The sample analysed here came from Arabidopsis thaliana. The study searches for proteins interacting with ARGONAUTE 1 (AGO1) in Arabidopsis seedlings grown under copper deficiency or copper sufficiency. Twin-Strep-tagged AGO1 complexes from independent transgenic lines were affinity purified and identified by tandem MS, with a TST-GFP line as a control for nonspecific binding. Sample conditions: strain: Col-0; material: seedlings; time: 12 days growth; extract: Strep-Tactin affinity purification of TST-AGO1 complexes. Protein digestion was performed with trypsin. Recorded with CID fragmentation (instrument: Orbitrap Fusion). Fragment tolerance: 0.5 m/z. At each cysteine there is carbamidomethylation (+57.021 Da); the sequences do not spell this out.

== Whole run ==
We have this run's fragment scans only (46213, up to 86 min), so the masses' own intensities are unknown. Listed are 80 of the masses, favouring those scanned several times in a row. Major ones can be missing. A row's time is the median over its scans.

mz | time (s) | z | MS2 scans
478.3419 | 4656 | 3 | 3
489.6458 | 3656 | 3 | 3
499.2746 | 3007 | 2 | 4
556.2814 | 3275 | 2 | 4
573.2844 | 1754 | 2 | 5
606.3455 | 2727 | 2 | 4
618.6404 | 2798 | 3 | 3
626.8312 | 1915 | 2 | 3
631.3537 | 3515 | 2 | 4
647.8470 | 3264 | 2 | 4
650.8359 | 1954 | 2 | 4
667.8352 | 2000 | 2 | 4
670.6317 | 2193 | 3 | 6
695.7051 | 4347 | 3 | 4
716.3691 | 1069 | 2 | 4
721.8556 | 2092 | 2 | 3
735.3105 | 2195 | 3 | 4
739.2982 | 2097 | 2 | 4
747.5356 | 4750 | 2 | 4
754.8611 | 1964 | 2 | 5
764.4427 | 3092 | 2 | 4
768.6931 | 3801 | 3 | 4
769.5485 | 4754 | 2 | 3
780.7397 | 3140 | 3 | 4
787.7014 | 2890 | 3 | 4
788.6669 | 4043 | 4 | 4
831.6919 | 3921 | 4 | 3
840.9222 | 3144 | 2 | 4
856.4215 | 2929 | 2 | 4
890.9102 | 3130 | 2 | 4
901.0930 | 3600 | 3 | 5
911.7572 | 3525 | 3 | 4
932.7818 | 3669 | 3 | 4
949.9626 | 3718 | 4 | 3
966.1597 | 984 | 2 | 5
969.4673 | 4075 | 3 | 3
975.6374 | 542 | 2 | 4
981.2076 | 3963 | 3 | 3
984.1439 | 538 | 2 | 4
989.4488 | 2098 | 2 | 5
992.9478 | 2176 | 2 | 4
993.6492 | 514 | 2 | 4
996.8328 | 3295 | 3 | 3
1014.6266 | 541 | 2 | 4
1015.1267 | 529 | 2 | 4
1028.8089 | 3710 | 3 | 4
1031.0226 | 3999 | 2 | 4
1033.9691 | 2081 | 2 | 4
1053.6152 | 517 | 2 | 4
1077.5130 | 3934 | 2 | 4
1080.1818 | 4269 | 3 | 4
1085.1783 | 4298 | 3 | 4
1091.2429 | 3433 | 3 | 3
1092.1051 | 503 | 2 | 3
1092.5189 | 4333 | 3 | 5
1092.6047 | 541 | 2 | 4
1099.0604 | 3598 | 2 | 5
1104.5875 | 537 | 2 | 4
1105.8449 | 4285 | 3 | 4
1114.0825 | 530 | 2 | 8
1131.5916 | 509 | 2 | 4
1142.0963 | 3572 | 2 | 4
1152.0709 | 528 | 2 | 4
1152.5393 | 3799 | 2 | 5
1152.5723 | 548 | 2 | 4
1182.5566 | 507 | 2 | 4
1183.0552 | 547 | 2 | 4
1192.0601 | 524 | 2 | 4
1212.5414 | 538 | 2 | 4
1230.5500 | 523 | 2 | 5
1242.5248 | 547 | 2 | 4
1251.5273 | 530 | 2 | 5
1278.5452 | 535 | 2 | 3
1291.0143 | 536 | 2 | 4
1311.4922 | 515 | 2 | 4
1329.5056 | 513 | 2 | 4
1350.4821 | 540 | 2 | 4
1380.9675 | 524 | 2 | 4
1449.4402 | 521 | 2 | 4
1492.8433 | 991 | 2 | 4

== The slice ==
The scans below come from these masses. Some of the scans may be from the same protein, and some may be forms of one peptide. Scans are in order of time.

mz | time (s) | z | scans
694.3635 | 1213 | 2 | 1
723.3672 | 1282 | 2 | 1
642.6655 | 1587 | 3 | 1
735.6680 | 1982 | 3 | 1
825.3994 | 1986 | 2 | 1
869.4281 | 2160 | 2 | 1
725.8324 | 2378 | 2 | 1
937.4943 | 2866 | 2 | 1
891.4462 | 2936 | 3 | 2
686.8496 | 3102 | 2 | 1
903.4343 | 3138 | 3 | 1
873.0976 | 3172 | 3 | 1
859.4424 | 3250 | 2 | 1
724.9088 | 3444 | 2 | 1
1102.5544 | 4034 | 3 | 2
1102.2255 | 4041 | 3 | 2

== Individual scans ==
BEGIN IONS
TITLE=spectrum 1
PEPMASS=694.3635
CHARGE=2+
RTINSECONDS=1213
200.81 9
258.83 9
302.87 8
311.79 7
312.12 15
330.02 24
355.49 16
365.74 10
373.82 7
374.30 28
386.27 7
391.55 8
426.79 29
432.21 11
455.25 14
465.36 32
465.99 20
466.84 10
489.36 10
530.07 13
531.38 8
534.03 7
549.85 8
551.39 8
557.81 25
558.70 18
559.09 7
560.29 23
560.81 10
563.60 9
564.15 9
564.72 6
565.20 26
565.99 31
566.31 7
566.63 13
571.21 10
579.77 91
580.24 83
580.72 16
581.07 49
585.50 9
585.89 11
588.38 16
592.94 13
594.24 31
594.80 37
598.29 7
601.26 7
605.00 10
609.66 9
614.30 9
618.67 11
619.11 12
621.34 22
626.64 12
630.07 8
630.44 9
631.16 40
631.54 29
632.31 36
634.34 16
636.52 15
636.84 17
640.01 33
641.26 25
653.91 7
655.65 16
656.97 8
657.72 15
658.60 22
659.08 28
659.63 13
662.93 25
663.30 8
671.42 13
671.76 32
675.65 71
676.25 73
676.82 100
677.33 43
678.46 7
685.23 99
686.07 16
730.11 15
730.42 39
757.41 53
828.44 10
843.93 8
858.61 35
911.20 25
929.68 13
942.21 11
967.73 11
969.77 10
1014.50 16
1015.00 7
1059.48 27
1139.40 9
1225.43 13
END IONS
Assignments: y3 +KAR (374.30), y4 +D (489.36), y5 +A (560.29), y6 +A (631.54), y7 +V (730.42), y7++ (365.74), y8 +K (858.61), y9 +A (929.68), y9++ (465.36), y11++ +EE (594.80), y12++ +E (659.08), b7 (757.41), b8 +A (828.44), b10 +AD (1014.50), b3-H2O (312.12), y10++ or b5 (530.07), parent-H2O++ (685.23)
Peptide candidates: {"AEEEAKVAADKAR": "99%"}
Protein: Protein PLASTID TRANSCRIPTIONALLY ACTIVE 16, chloroplastic (PTAC16, Q9STF2)

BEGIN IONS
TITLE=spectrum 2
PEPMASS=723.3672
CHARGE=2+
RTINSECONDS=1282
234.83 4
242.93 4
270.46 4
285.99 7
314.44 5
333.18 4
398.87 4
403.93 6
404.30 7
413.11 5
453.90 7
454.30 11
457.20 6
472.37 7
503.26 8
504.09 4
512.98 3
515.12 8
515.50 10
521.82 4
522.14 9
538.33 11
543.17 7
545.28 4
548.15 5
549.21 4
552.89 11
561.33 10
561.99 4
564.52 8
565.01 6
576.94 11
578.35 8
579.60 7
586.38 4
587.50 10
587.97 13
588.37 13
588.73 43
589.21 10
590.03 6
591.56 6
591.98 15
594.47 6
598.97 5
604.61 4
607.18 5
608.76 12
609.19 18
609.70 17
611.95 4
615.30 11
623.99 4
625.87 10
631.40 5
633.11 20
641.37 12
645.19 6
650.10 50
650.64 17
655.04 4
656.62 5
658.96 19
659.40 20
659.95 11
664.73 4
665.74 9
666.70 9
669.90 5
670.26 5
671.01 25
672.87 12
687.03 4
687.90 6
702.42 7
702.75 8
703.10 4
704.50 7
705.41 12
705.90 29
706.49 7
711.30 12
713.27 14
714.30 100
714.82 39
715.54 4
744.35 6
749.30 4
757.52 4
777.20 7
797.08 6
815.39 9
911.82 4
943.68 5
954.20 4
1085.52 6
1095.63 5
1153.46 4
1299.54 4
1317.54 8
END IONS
Assignments: y3 +ADK (333.18), y4 +A (404.30), y5 +V (503.26), y6 +K (631.40), y7 +A (702.42), y12++ (658.96), b5 (615.30), b6 +E (744.35), b7 +A (815.39), b10-H2O (1095.63), y12-H2O++ or b12++ (650.10), parent-H2O++ (714.30)
Peptide candidates: {"ERAEEEAKVAADK": "99%"}
Protein: Protein PLASTID TRANSCRIPTIONALLY ACTIVE 16, chloroplastic (PTAC16, Q9STF2)

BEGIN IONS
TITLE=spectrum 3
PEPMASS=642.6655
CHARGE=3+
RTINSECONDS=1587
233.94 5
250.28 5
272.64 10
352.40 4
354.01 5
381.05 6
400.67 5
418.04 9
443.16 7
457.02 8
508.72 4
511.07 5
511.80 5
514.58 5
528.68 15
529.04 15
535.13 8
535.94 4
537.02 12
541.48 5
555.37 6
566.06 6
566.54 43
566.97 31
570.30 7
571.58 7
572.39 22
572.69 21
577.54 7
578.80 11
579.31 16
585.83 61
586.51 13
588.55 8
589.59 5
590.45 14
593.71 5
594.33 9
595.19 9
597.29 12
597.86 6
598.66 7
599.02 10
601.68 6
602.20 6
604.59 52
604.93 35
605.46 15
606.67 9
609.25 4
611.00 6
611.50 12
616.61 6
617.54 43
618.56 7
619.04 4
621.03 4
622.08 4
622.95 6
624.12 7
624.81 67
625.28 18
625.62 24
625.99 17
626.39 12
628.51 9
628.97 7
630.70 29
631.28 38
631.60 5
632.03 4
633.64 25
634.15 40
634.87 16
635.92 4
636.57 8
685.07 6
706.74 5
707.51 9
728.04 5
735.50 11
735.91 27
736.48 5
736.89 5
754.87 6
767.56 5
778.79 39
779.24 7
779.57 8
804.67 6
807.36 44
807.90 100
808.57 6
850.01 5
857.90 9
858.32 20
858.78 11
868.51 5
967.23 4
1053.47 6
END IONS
Assignments: y5++ (272.64), y14++ (735.50), y15++ +S (778.79), y16++ +G (807.90), y17++ +T (858.32), y17+++ (572.69), y18+++ +P (604.93), b12++ (599.02), b13++ +A (634.15), b13-H2O++ (625.28), y11++ or b7-NH3 (594.33)
Peptide candidates: {"NPTGSGPQSVDRADAVAKR": "99%"}
Protein: La-related protein 1C (LARP1C, Q94K80)

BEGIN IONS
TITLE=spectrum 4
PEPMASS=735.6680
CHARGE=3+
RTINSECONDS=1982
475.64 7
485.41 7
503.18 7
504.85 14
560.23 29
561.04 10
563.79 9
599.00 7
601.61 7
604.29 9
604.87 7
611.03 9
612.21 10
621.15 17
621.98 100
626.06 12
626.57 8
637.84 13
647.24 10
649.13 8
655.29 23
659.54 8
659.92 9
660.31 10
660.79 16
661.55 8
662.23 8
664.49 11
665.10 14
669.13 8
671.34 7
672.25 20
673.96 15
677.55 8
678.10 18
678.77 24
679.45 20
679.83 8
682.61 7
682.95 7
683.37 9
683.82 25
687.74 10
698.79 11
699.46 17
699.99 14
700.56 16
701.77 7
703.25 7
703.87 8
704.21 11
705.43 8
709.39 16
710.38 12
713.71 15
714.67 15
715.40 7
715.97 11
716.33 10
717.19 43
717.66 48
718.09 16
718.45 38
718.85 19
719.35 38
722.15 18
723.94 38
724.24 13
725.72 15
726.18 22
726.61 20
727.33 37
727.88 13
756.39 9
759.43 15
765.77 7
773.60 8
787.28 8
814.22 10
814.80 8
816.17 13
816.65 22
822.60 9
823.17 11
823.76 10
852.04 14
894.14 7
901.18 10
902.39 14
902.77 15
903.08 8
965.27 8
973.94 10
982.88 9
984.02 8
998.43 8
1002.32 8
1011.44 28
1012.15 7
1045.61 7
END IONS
Assignments: y13++ (715.40), y15++ +DS (816.65), y16++ +A (852.04), b5 (503.18), b13++ (677.55), b7-H2O (671.34)
Peptide candidates: {"LAGCTADSSSSCRPPSPAPMR": "90%"}
Protein: Xyloglucan endotransglucosylase/hydrolase protein 31 (XTH31, P93046)

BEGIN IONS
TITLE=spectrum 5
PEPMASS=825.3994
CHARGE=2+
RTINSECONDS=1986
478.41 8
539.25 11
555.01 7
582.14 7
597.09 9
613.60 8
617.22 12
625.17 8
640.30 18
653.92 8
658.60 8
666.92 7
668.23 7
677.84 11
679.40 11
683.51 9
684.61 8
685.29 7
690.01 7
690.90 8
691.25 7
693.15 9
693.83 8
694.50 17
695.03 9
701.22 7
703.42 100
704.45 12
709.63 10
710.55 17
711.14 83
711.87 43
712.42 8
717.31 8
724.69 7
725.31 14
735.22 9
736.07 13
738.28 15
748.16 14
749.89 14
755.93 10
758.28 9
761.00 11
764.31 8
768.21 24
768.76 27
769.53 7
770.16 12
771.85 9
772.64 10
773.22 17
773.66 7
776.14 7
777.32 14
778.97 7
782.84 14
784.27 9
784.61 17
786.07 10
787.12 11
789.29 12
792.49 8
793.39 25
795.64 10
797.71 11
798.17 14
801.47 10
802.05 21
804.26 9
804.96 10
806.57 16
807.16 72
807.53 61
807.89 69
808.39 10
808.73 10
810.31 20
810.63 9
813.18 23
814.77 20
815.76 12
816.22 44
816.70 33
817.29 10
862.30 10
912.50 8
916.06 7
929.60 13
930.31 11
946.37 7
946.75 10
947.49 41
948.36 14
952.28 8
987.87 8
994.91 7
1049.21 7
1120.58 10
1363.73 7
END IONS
Assignments: y7 (703.42), y9 +GW (946.37), y11 +SS (1120.58), y13 +EN (1363.73), b6 (617.22), b9 +SGW (947.49), y7-H2O (685.29), b9-NH3 (930.31), parent-H2O++ (816.22), b9 M+1 (948.36)
Peptide candidates: {"AKSENSSGWPGSSISR": "99%"}
Protein: Polyadenylate-binding protein-interacting protein 3 (CID3, Q8L793)

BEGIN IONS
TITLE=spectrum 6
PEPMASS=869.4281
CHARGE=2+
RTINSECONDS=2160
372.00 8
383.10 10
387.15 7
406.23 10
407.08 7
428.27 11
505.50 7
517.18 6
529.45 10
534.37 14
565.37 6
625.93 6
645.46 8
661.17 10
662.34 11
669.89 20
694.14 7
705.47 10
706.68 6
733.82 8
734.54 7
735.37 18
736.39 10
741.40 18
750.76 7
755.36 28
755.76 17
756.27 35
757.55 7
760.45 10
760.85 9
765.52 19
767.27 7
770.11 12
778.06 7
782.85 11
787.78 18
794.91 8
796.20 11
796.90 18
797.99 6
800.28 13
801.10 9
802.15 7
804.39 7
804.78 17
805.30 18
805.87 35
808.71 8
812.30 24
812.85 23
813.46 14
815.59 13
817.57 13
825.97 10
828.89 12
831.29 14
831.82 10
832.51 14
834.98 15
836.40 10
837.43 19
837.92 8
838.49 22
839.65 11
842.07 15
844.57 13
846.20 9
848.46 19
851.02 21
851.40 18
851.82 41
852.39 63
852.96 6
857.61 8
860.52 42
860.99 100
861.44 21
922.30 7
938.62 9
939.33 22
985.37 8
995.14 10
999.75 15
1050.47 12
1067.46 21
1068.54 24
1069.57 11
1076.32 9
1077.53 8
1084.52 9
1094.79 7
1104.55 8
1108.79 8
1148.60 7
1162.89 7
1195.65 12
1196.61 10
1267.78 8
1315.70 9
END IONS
Assignments: y3 +MQK (406.23), y5 +KQ (662.34), y7 +FE (938.62), y8 +E (1067.46), y9 +K (1195.65), y12++ +EAA (733.82), b8 (800.28), b10 +FE (1076.32), y4-NH3 (517.18), y5-NH3 (645.46), b4-H2O (383.10), b12-NH3 (1315.70), y4 or y8++ (534.37), parent-H2O++ (860.52), y9 M+1 (1196.61)
Peptide candidates: {"EAAEAAKEFEKQMQK": "99%"}
Protein: Protein PLASTID TRANSCRIPTIONALLY ACTIVE 16, chloroplastic (PTAC16, Q9STF2)

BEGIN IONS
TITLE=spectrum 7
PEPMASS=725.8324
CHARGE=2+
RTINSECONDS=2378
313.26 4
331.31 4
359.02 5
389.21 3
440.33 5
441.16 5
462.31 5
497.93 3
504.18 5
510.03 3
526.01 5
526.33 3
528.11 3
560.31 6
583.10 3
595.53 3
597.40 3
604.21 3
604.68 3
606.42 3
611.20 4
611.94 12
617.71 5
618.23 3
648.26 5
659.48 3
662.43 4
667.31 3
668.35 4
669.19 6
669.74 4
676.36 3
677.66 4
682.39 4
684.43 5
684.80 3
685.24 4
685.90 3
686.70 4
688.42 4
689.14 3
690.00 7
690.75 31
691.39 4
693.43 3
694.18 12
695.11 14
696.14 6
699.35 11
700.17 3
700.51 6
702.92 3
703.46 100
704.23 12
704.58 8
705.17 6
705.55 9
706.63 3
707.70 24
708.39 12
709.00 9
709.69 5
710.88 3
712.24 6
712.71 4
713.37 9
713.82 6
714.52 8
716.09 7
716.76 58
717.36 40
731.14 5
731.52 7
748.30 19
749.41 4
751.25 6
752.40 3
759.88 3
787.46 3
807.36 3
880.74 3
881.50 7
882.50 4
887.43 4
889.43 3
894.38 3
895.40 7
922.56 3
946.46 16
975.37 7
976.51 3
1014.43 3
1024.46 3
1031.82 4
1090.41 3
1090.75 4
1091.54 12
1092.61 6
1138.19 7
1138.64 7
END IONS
Compared with scan 5, the neutral mass is about 199.13 Da lighter. The peaks in common include that scan's y7 and y9. Moved by the same mass: that scan's b9 to 748.30 (b7 here).
Assignments: y4 (462.31), y6 +GS (606.42), y7 +P (703.46), y8 +W (889.43), y9 +G (946.46), b7 (748.30), parent-H2O++ (716.76), b7 M+1 (749.41)
Peptide candidates: {"SENSSGWPGSSISR": "99%"}
Protein: Polyadenylate-binding protein-interacting protein 3 (CID3, Q8L793)

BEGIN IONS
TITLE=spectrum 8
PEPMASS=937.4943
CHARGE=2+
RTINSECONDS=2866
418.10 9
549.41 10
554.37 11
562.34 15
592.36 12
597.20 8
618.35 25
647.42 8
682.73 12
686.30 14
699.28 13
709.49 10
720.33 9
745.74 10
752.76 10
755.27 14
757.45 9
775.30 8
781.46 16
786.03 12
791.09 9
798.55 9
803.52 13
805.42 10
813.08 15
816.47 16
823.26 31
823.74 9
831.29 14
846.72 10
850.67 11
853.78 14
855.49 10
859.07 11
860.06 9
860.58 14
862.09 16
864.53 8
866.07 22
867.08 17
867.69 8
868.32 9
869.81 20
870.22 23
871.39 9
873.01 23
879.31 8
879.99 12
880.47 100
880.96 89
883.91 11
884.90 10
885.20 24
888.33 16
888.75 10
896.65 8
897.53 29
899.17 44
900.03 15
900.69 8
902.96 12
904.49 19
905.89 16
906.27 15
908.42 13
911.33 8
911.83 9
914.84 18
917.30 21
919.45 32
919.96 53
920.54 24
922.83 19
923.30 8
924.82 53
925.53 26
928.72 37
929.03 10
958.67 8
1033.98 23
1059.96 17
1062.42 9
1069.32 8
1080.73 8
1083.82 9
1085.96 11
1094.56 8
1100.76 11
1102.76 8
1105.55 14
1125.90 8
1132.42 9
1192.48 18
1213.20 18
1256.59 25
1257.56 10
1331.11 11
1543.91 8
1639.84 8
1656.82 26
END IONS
Assignments: y4 (418.10), y6 +AE (618.35), y10 (1105.55), y11 +S (1192.48), y11++ (597.20), b5 (554.37), b11 (1256.59), b14 +AES (1543.91), b15 +I (1656.82), b15-NH3 (1639.84), parent-H2O++ (928.72), b11 M+1 (1257.56)
Peptide candidates: {"RLNAVQSPFQDAESIAK": "90%"}
Protein: Protein PLASTID TRANSCRIPTIONALLY ACTIVE 16, chloroplastic (PTAC16, Q9STF2)

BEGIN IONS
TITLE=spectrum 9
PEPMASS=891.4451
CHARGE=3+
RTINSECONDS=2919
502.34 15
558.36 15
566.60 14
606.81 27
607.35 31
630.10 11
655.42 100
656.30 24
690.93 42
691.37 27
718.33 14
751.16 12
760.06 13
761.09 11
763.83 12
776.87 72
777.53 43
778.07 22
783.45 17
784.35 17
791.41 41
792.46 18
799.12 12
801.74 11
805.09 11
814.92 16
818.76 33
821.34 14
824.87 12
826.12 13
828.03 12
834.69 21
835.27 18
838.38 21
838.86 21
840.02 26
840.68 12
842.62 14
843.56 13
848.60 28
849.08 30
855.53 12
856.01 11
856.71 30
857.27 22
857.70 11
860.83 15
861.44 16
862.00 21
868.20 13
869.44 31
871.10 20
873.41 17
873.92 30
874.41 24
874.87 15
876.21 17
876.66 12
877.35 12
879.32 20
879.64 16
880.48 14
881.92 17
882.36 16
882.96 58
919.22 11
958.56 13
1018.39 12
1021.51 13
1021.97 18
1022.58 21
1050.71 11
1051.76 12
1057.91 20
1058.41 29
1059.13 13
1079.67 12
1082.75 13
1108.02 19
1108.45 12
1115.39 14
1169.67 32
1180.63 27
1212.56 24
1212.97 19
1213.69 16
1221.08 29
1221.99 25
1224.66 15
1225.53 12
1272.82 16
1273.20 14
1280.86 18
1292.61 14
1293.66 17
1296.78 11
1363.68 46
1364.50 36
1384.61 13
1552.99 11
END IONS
Assignments: y5 (607.35), y7 +PS (791.41), y12++ (655.42), y13++ +A (690.93), y18++ (958.56), y20++ +SV (1051.76), y22++ +EE (1180.63), y24++ +PS (1272.82), b12 (1292.61), b13 +A (1363.68), b16++ +PPP (828.03), b23++ (1221.08), y7 M+1 (792.46), b13 M+1 (1364.50)
Peptide candidates: {"KPSEESVSGFEDAPPPVKPSFIDGR": "99%"}
Protein: Polyadenylate-binding protein-interacting protein 3 (CID3, Q8L793)

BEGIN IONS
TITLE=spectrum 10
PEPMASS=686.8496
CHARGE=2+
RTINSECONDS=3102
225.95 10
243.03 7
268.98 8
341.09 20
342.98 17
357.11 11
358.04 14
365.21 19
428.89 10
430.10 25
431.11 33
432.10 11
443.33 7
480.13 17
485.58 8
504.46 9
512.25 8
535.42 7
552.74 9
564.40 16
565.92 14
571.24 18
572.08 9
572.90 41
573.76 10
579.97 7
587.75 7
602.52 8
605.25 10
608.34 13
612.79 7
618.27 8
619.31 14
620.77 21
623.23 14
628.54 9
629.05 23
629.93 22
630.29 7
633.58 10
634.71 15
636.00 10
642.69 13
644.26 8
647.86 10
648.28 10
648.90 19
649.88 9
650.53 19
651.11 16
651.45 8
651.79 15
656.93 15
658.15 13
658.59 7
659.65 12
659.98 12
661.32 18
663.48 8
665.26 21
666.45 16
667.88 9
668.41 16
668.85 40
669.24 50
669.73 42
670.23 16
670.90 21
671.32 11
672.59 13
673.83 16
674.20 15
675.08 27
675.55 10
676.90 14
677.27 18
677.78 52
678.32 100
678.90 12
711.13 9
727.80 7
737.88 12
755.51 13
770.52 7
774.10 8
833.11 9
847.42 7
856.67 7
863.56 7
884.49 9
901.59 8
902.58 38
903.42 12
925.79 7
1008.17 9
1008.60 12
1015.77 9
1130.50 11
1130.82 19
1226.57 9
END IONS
Assignments: y3 +FAK (365.21), y4 +D (480.13), y5 +K (608.34), y6 +F (755.51), y7 +F (902.58), y8 +L (1015.77), y9 +D (1130.82), y9++ (565.92), b2 +NQ (243.03), b3 +D (358.04), b5 +LF (618.27), b8 +FKD (1008.60), b10 +FA (1226.57), b3-NH3 (341.09), a4 (443.33), parent-H2O++ (677.78), y7 M+1 (903.42)
Peptide candidates: {"NQDLFFKDFAK": "99%"}
Protein: Peroxidase 31 (PER31, Q9LHA7)

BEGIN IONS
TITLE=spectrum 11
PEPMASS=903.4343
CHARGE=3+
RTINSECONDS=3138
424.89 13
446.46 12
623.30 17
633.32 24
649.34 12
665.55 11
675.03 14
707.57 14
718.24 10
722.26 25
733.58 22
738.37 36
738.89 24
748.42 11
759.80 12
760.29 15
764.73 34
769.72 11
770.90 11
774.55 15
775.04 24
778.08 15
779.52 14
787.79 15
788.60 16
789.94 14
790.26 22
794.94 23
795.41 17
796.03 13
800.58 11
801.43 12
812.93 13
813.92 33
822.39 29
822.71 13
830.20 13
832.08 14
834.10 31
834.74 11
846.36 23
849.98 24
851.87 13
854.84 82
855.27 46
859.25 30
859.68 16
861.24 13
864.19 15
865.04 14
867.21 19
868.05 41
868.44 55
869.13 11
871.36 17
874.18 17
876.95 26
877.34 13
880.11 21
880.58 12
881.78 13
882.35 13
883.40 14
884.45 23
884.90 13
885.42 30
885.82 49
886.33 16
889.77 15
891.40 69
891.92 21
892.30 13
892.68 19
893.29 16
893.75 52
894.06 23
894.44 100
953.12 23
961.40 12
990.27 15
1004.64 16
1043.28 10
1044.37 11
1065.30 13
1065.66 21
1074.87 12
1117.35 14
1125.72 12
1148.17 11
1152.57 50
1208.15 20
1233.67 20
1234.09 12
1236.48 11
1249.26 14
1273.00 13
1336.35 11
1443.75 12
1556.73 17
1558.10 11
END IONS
Assignments: y11 (1065.66), y12 +S (1152.57), y15++ +PIL (738.37), y16++ +L (794.94), y17++ +N (851.87), b13 (1233.67), b15 +PI (1443.75), b15++ (722.26), b16 +L (1556.73), b17++ +S (822.39), a10 (891.40), y6-NH3 or y13++ (633.32)
Peptide candidates: {"NSENSAASSASNLPILSPSSSGSLSSEK": "90%"}
Protein: Polyadenylate-binding protein-interacting protein 3 (CID3, Q8L793)

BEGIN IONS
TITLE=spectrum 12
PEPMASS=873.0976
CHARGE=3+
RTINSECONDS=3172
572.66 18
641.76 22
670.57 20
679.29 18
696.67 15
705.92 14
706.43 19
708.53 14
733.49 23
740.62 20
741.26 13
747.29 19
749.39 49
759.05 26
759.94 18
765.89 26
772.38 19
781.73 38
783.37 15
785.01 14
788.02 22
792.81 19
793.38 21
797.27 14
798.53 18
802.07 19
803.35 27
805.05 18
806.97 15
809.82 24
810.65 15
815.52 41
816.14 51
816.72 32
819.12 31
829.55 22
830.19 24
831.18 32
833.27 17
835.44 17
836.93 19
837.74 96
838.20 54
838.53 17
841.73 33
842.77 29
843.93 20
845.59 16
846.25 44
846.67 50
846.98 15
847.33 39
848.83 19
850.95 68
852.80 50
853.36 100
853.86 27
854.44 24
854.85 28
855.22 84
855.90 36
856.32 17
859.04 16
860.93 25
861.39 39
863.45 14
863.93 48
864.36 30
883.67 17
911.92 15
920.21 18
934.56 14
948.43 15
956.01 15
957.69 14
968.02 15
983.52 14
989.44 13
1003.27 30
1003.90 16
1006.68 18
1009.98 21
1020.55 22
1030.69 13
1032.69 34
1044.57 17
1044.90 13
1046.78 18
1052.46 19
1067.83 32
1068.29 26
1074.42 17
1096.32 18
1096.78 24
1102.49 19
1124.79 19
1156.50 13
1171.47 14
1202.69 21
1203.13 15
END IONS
Assignments: y8 (846.67), y9 +W (1032.69), y14++ (733.49), b11 (1052.46), b15++ (705.92), b19++ (934.56), b14++ or b7 (670.57), y7 or b16++ (749.39)
Peptide candidates: {"RPSNGASEVGPVMGASSWPALSETTK as its M+1 isotope": "35%"}
Protein: La-related protein 1C (LARP1C, Q94K80), if the peptide is right

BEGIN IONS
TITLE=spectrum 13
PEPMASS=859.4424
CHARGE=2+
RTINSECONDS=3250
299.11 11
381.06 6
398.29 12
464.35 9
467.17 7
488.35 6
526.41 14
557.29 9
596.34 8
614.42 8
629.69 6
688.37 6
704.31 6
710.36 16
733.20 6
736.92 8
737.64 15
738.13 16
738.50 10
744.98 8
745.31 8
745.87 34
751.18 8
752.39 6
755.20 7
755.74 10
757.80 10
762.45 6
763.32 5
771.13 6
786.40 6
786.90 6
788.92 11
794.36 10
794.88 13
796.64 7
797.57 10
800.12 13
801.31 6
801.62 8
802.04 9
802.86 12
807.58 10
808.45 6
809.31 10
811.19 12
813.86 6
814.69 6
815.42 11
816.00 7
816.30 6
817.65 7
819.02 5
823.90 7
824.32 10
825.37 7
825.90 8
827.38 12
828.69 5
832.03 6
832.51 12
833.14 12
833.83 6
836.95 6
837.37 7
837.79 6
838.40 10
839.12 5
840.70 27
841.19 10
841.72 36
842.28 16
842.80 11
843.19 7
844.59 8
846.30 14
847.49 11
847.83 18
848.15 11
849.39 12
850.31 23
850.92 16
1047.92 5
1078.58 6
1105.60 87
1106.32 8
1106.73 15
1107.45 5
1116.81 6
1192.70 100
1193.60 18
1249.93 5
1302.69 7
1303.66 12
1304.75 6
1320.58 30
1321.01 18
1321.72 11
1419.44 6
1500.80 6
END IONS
Against scan 8, this peptide measures about 156.10 Da lighter. Shared peaks include that scan's y10 and y11. Moved by the same mass: that scan's b5 to 398.29 (b4 here), b15 to 1500.80 (b14 here).
Assignments: y10 (1105.60), y11 +S (1192.70), y12 +Q (1320.58), y14++ +AV (745.87), y15++ +N (802.86), b3 +LNA (299.11), b4 +V (398.29), b5 +Q (526.41), b7 +SP (710.36), b14 (1500.80), y12-H2O (1302.69), y12-NH3 (1303.66), b6-NH3 (596.34), parent-H2O++ (850.31), y11 M+1 (1193.60), y12-NH3 M+1 (1304.75)
Peptide candidates: {"LNAVQSPFQDAESIAK": "99%"}
Protein: Protein PLASTID TRANSCRIPTIONALLY ACTIVE 16, chloroplastic (PTAC16, Q9STF2)

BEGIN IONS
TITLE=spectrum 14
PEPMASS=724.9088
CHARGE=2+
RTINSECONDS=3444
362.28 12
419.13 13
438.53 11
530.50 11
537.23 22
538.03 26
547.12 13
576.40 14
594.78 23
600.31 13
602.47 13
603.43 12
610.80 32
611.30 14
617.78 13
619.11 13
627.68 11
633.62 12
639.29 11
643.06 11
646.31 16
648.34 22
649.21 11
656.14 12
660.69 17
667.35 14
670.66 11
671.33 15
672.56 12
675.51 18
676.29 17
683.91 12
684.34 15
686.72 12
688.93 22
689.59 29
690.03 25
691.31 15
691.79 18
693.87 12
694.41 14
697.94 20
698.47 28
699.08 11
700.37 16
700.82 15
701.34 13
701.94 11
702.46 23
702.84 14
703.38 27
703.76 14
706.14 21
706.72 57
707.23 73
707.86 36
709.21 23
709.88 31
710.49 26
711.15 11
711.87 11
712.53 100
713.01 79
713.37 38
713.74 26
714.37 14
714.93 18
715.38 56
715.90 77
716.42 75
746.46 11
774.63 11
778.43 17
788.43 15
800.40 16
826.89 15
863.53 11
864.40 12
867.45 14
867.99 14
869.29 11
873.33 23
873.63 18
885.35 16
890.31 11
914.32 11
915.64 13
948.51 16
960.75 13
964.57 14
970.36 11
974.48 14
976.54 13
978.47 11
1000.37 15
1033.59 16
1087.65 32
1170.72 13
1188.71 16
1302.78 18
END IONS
Assignments: y3 +TNK (362.28), y5 +TI (576.40), y6 +D (691.31), b5 (602.47), b7 +RD (873.63), b8 +T (974.48), b9 +I (1087.65), b11 +TN (1302.78), b10-H2O or y10-H2O (1170.72), y10 or b10 (1188.71), parent-H2O++ (715.90)
Peptide candidates: {"FLDIIRDTITNK": "90%"}
Protein: Peroxidase 31 (PER31, Q9LHA7)

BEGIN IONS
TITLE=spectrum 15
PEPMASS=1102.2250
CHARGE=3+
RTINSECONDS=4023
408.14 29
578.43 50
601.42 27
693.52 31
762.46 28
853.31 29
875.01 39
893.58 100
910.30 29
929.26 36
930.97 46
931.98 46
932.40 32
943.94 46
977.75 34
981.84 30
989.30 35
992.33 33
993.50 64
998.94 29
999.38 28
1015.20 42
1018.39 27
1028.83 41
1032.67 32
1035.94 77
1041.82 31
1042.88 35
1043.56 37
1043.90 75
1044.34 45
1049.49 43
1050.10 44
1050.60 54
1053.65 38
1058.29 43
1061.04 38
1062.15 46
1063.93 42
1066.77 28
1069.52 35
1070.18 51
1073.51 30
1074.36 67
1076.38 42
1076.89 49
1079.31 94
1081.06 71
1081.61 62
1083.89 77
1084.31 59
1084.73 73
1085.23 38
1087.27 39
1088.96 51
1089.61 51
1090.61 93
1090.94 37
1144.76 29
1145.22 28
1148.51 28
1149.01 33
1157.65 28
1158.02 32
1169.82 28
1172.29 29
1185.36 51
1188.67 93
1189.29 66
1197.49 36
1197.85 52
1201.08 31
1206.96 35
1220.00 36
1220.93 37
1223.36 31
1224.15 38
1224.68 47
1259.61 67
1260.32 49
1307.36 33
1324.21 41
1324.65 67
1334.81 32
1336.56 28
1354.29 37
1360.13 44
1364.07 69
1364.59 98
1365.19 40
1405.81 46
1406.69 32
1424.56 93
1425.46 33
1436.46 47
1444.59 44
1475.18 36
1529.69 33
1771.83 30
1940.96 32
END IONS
Assignments: y3 +FNK (408.14), y5 +GL (578.43), y6 +D (693.52), y8 +TV (893.58), y10 +GV (1049.49), y11 +V (1148.51), y13 +DA (1334.81), y14 +A (1405.81), y18++ (930.97), y21++ +AED (1088.96), y22++ +L (1144.76), y23++ +S (1188.67), y24++ +A (1224.15), y25++ +A (1259.61), y26++ +E (1324.65), y27++ +A (1360.13), y28++ +E (1424.56), b14 (1444.59), b17 +AQQ (1771.83), b20++ +KAD (1043.56), b21++ +A (1079.31), b24++ +VGV (1206.96), b27++ +TVD (1364.59), b10-NH3 (999.38), y14 M+1 (1406.69)
Peptide candidates: {"LSEKEAEAASLAEDAQQKADAVGVTVDGLFNK": "99%"}
Protein: Protein PLASTID TRANSCRIPTIONALLY ACTIVE 16, chloroplastic (PTAC16, Q9STF2)

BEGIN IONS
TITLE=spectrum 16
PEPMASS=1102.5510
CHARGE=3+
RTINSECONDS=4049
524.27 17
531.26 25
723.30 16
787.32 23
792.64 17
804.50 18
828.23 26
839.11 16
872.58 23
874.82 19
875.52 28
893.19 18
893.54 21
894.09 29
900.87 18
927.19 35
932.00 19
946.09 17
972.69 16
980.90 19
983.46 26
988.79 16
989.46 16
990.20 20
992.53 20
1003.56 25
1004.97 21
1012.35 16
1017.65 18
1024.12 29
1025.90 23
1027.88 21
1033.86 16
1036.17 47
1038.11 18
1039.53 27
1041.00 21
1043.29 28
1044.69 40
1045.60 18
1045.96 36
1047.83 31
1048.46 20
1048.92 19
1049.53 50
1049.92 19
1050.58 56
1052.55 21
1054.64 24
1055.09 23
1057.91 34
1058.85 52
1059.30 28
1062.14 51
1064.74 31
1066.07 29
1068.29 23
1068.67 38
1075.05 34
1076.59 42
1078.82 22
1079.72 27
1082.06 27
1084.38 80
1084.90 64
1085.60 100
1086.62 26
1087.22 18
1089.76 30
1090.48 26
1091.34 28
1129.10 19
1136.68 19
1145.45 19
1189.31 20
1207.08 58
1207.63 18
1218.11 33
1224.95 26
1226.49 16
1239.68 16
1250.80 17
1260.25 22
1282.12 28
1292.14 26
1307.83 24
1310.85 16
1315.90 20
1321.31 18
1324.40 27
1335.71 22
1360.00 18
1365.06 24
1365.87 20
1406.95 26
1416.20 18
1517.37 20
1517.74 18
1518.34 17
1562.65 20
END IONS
Assignments: y8 (893.54), y9 +V (992.53), y10 +G (1049.53), y23++ (1189.31), y24++ +A (1224.95), y25++ +A (1260.25), y30+++ (1036.17), b7 (787.32), b21++ (1079.72), b22++ +V (1129.10), b24++ +GV (1207.08)
Peptide candidates: {"LSEKEAEAASLAEDAQQ(deam)KADAVGVTVDGLFNK": "10%", "LSEKEAEAASLAEDAQ(deam)QKADAVGVTVDGLFNK": "10%", "LSEKEAEAASLAEDAQQKADAVGVTVDGLFN(deam)K": "10%"}
Protein: Protein PLASTID TRANSCRIPTIONALLY ACTIVE 16, chloroplastic (PTAC16, Q9STF2), if the peptide is right

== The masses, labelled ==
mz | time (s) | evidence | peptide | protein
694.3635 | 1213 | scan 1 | AEEEAKVAADKAR | PTAC16
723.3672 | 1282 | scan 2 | ERAEEEAKVAADK | PTAC16
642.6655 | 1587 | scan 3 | NPTGSGPQSVDRADAVAKR | LARP1C
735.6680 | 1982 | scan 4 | LAGCTADSSSSCRPPSPAPMR | XTH31
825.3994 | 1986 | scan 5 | AKSENSSGWPGSSISR | CID3
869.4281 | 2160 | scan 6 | EAAEAAKEFEKQMQK | PTAC16
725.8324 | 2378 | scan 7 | SENSSGWPGSSISR | CID3
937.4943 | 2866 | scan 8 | RLNAVQSPFQDAESIAK | PTAC16
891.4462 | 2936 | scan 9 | KPSEESVSGFEDAPPPVKPSFIDGR | CID3
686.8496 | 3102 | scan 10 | NQDLFFKDFAK | PER31
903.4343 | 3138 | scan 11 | NSENSAASSASNLPILSPSSSGSLSSEK | CID3
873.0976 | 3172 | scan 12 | RPSNGASEVGPVMGASSWPALSETTK as its M+1 isotope (only a guess) | LARP1C, if the peptide is right
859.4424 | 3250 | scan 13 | LNAVQSPFQDAESIAK | PTAC16
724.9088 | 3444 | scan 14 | FLDIIRDTITNK | PER31
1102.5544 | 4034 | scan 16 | LSEKEAEAASLAEDAQQ(deam)KADAVGVTVDGLFNK (only a guess) | PTAC16, if the peptide is right
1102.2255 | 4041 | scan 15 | LSEKEAEAASLAEDAQQKADAVGVTVDGLFNK | PTAC16

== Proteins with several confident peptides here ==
- Scans 1, 2, 6, 8, 13 and 15: 6 peptides of Protein PLASTID TRANSCRIPTIONALLY ACTIVE 16, chloroplastic (PTAC16, Q9STF2). These scans cover residues 148-164 and 356-417 of its 510 residues. Scan 16 may belong here too.
- Scans 5, 7, 9 and 11: 4 peptides of Polyadenylate-binding protein-interacting protein 3 (CID3, Q8L793). These scans cover residues 390-414 and 422-465 of its 587 residues.
- Scans 10 and 14: 2 peptides of Peroxidase 31 (PER31, Q9LHA7). These scans cover residues 33-44 and 280-290 of its 316 residues.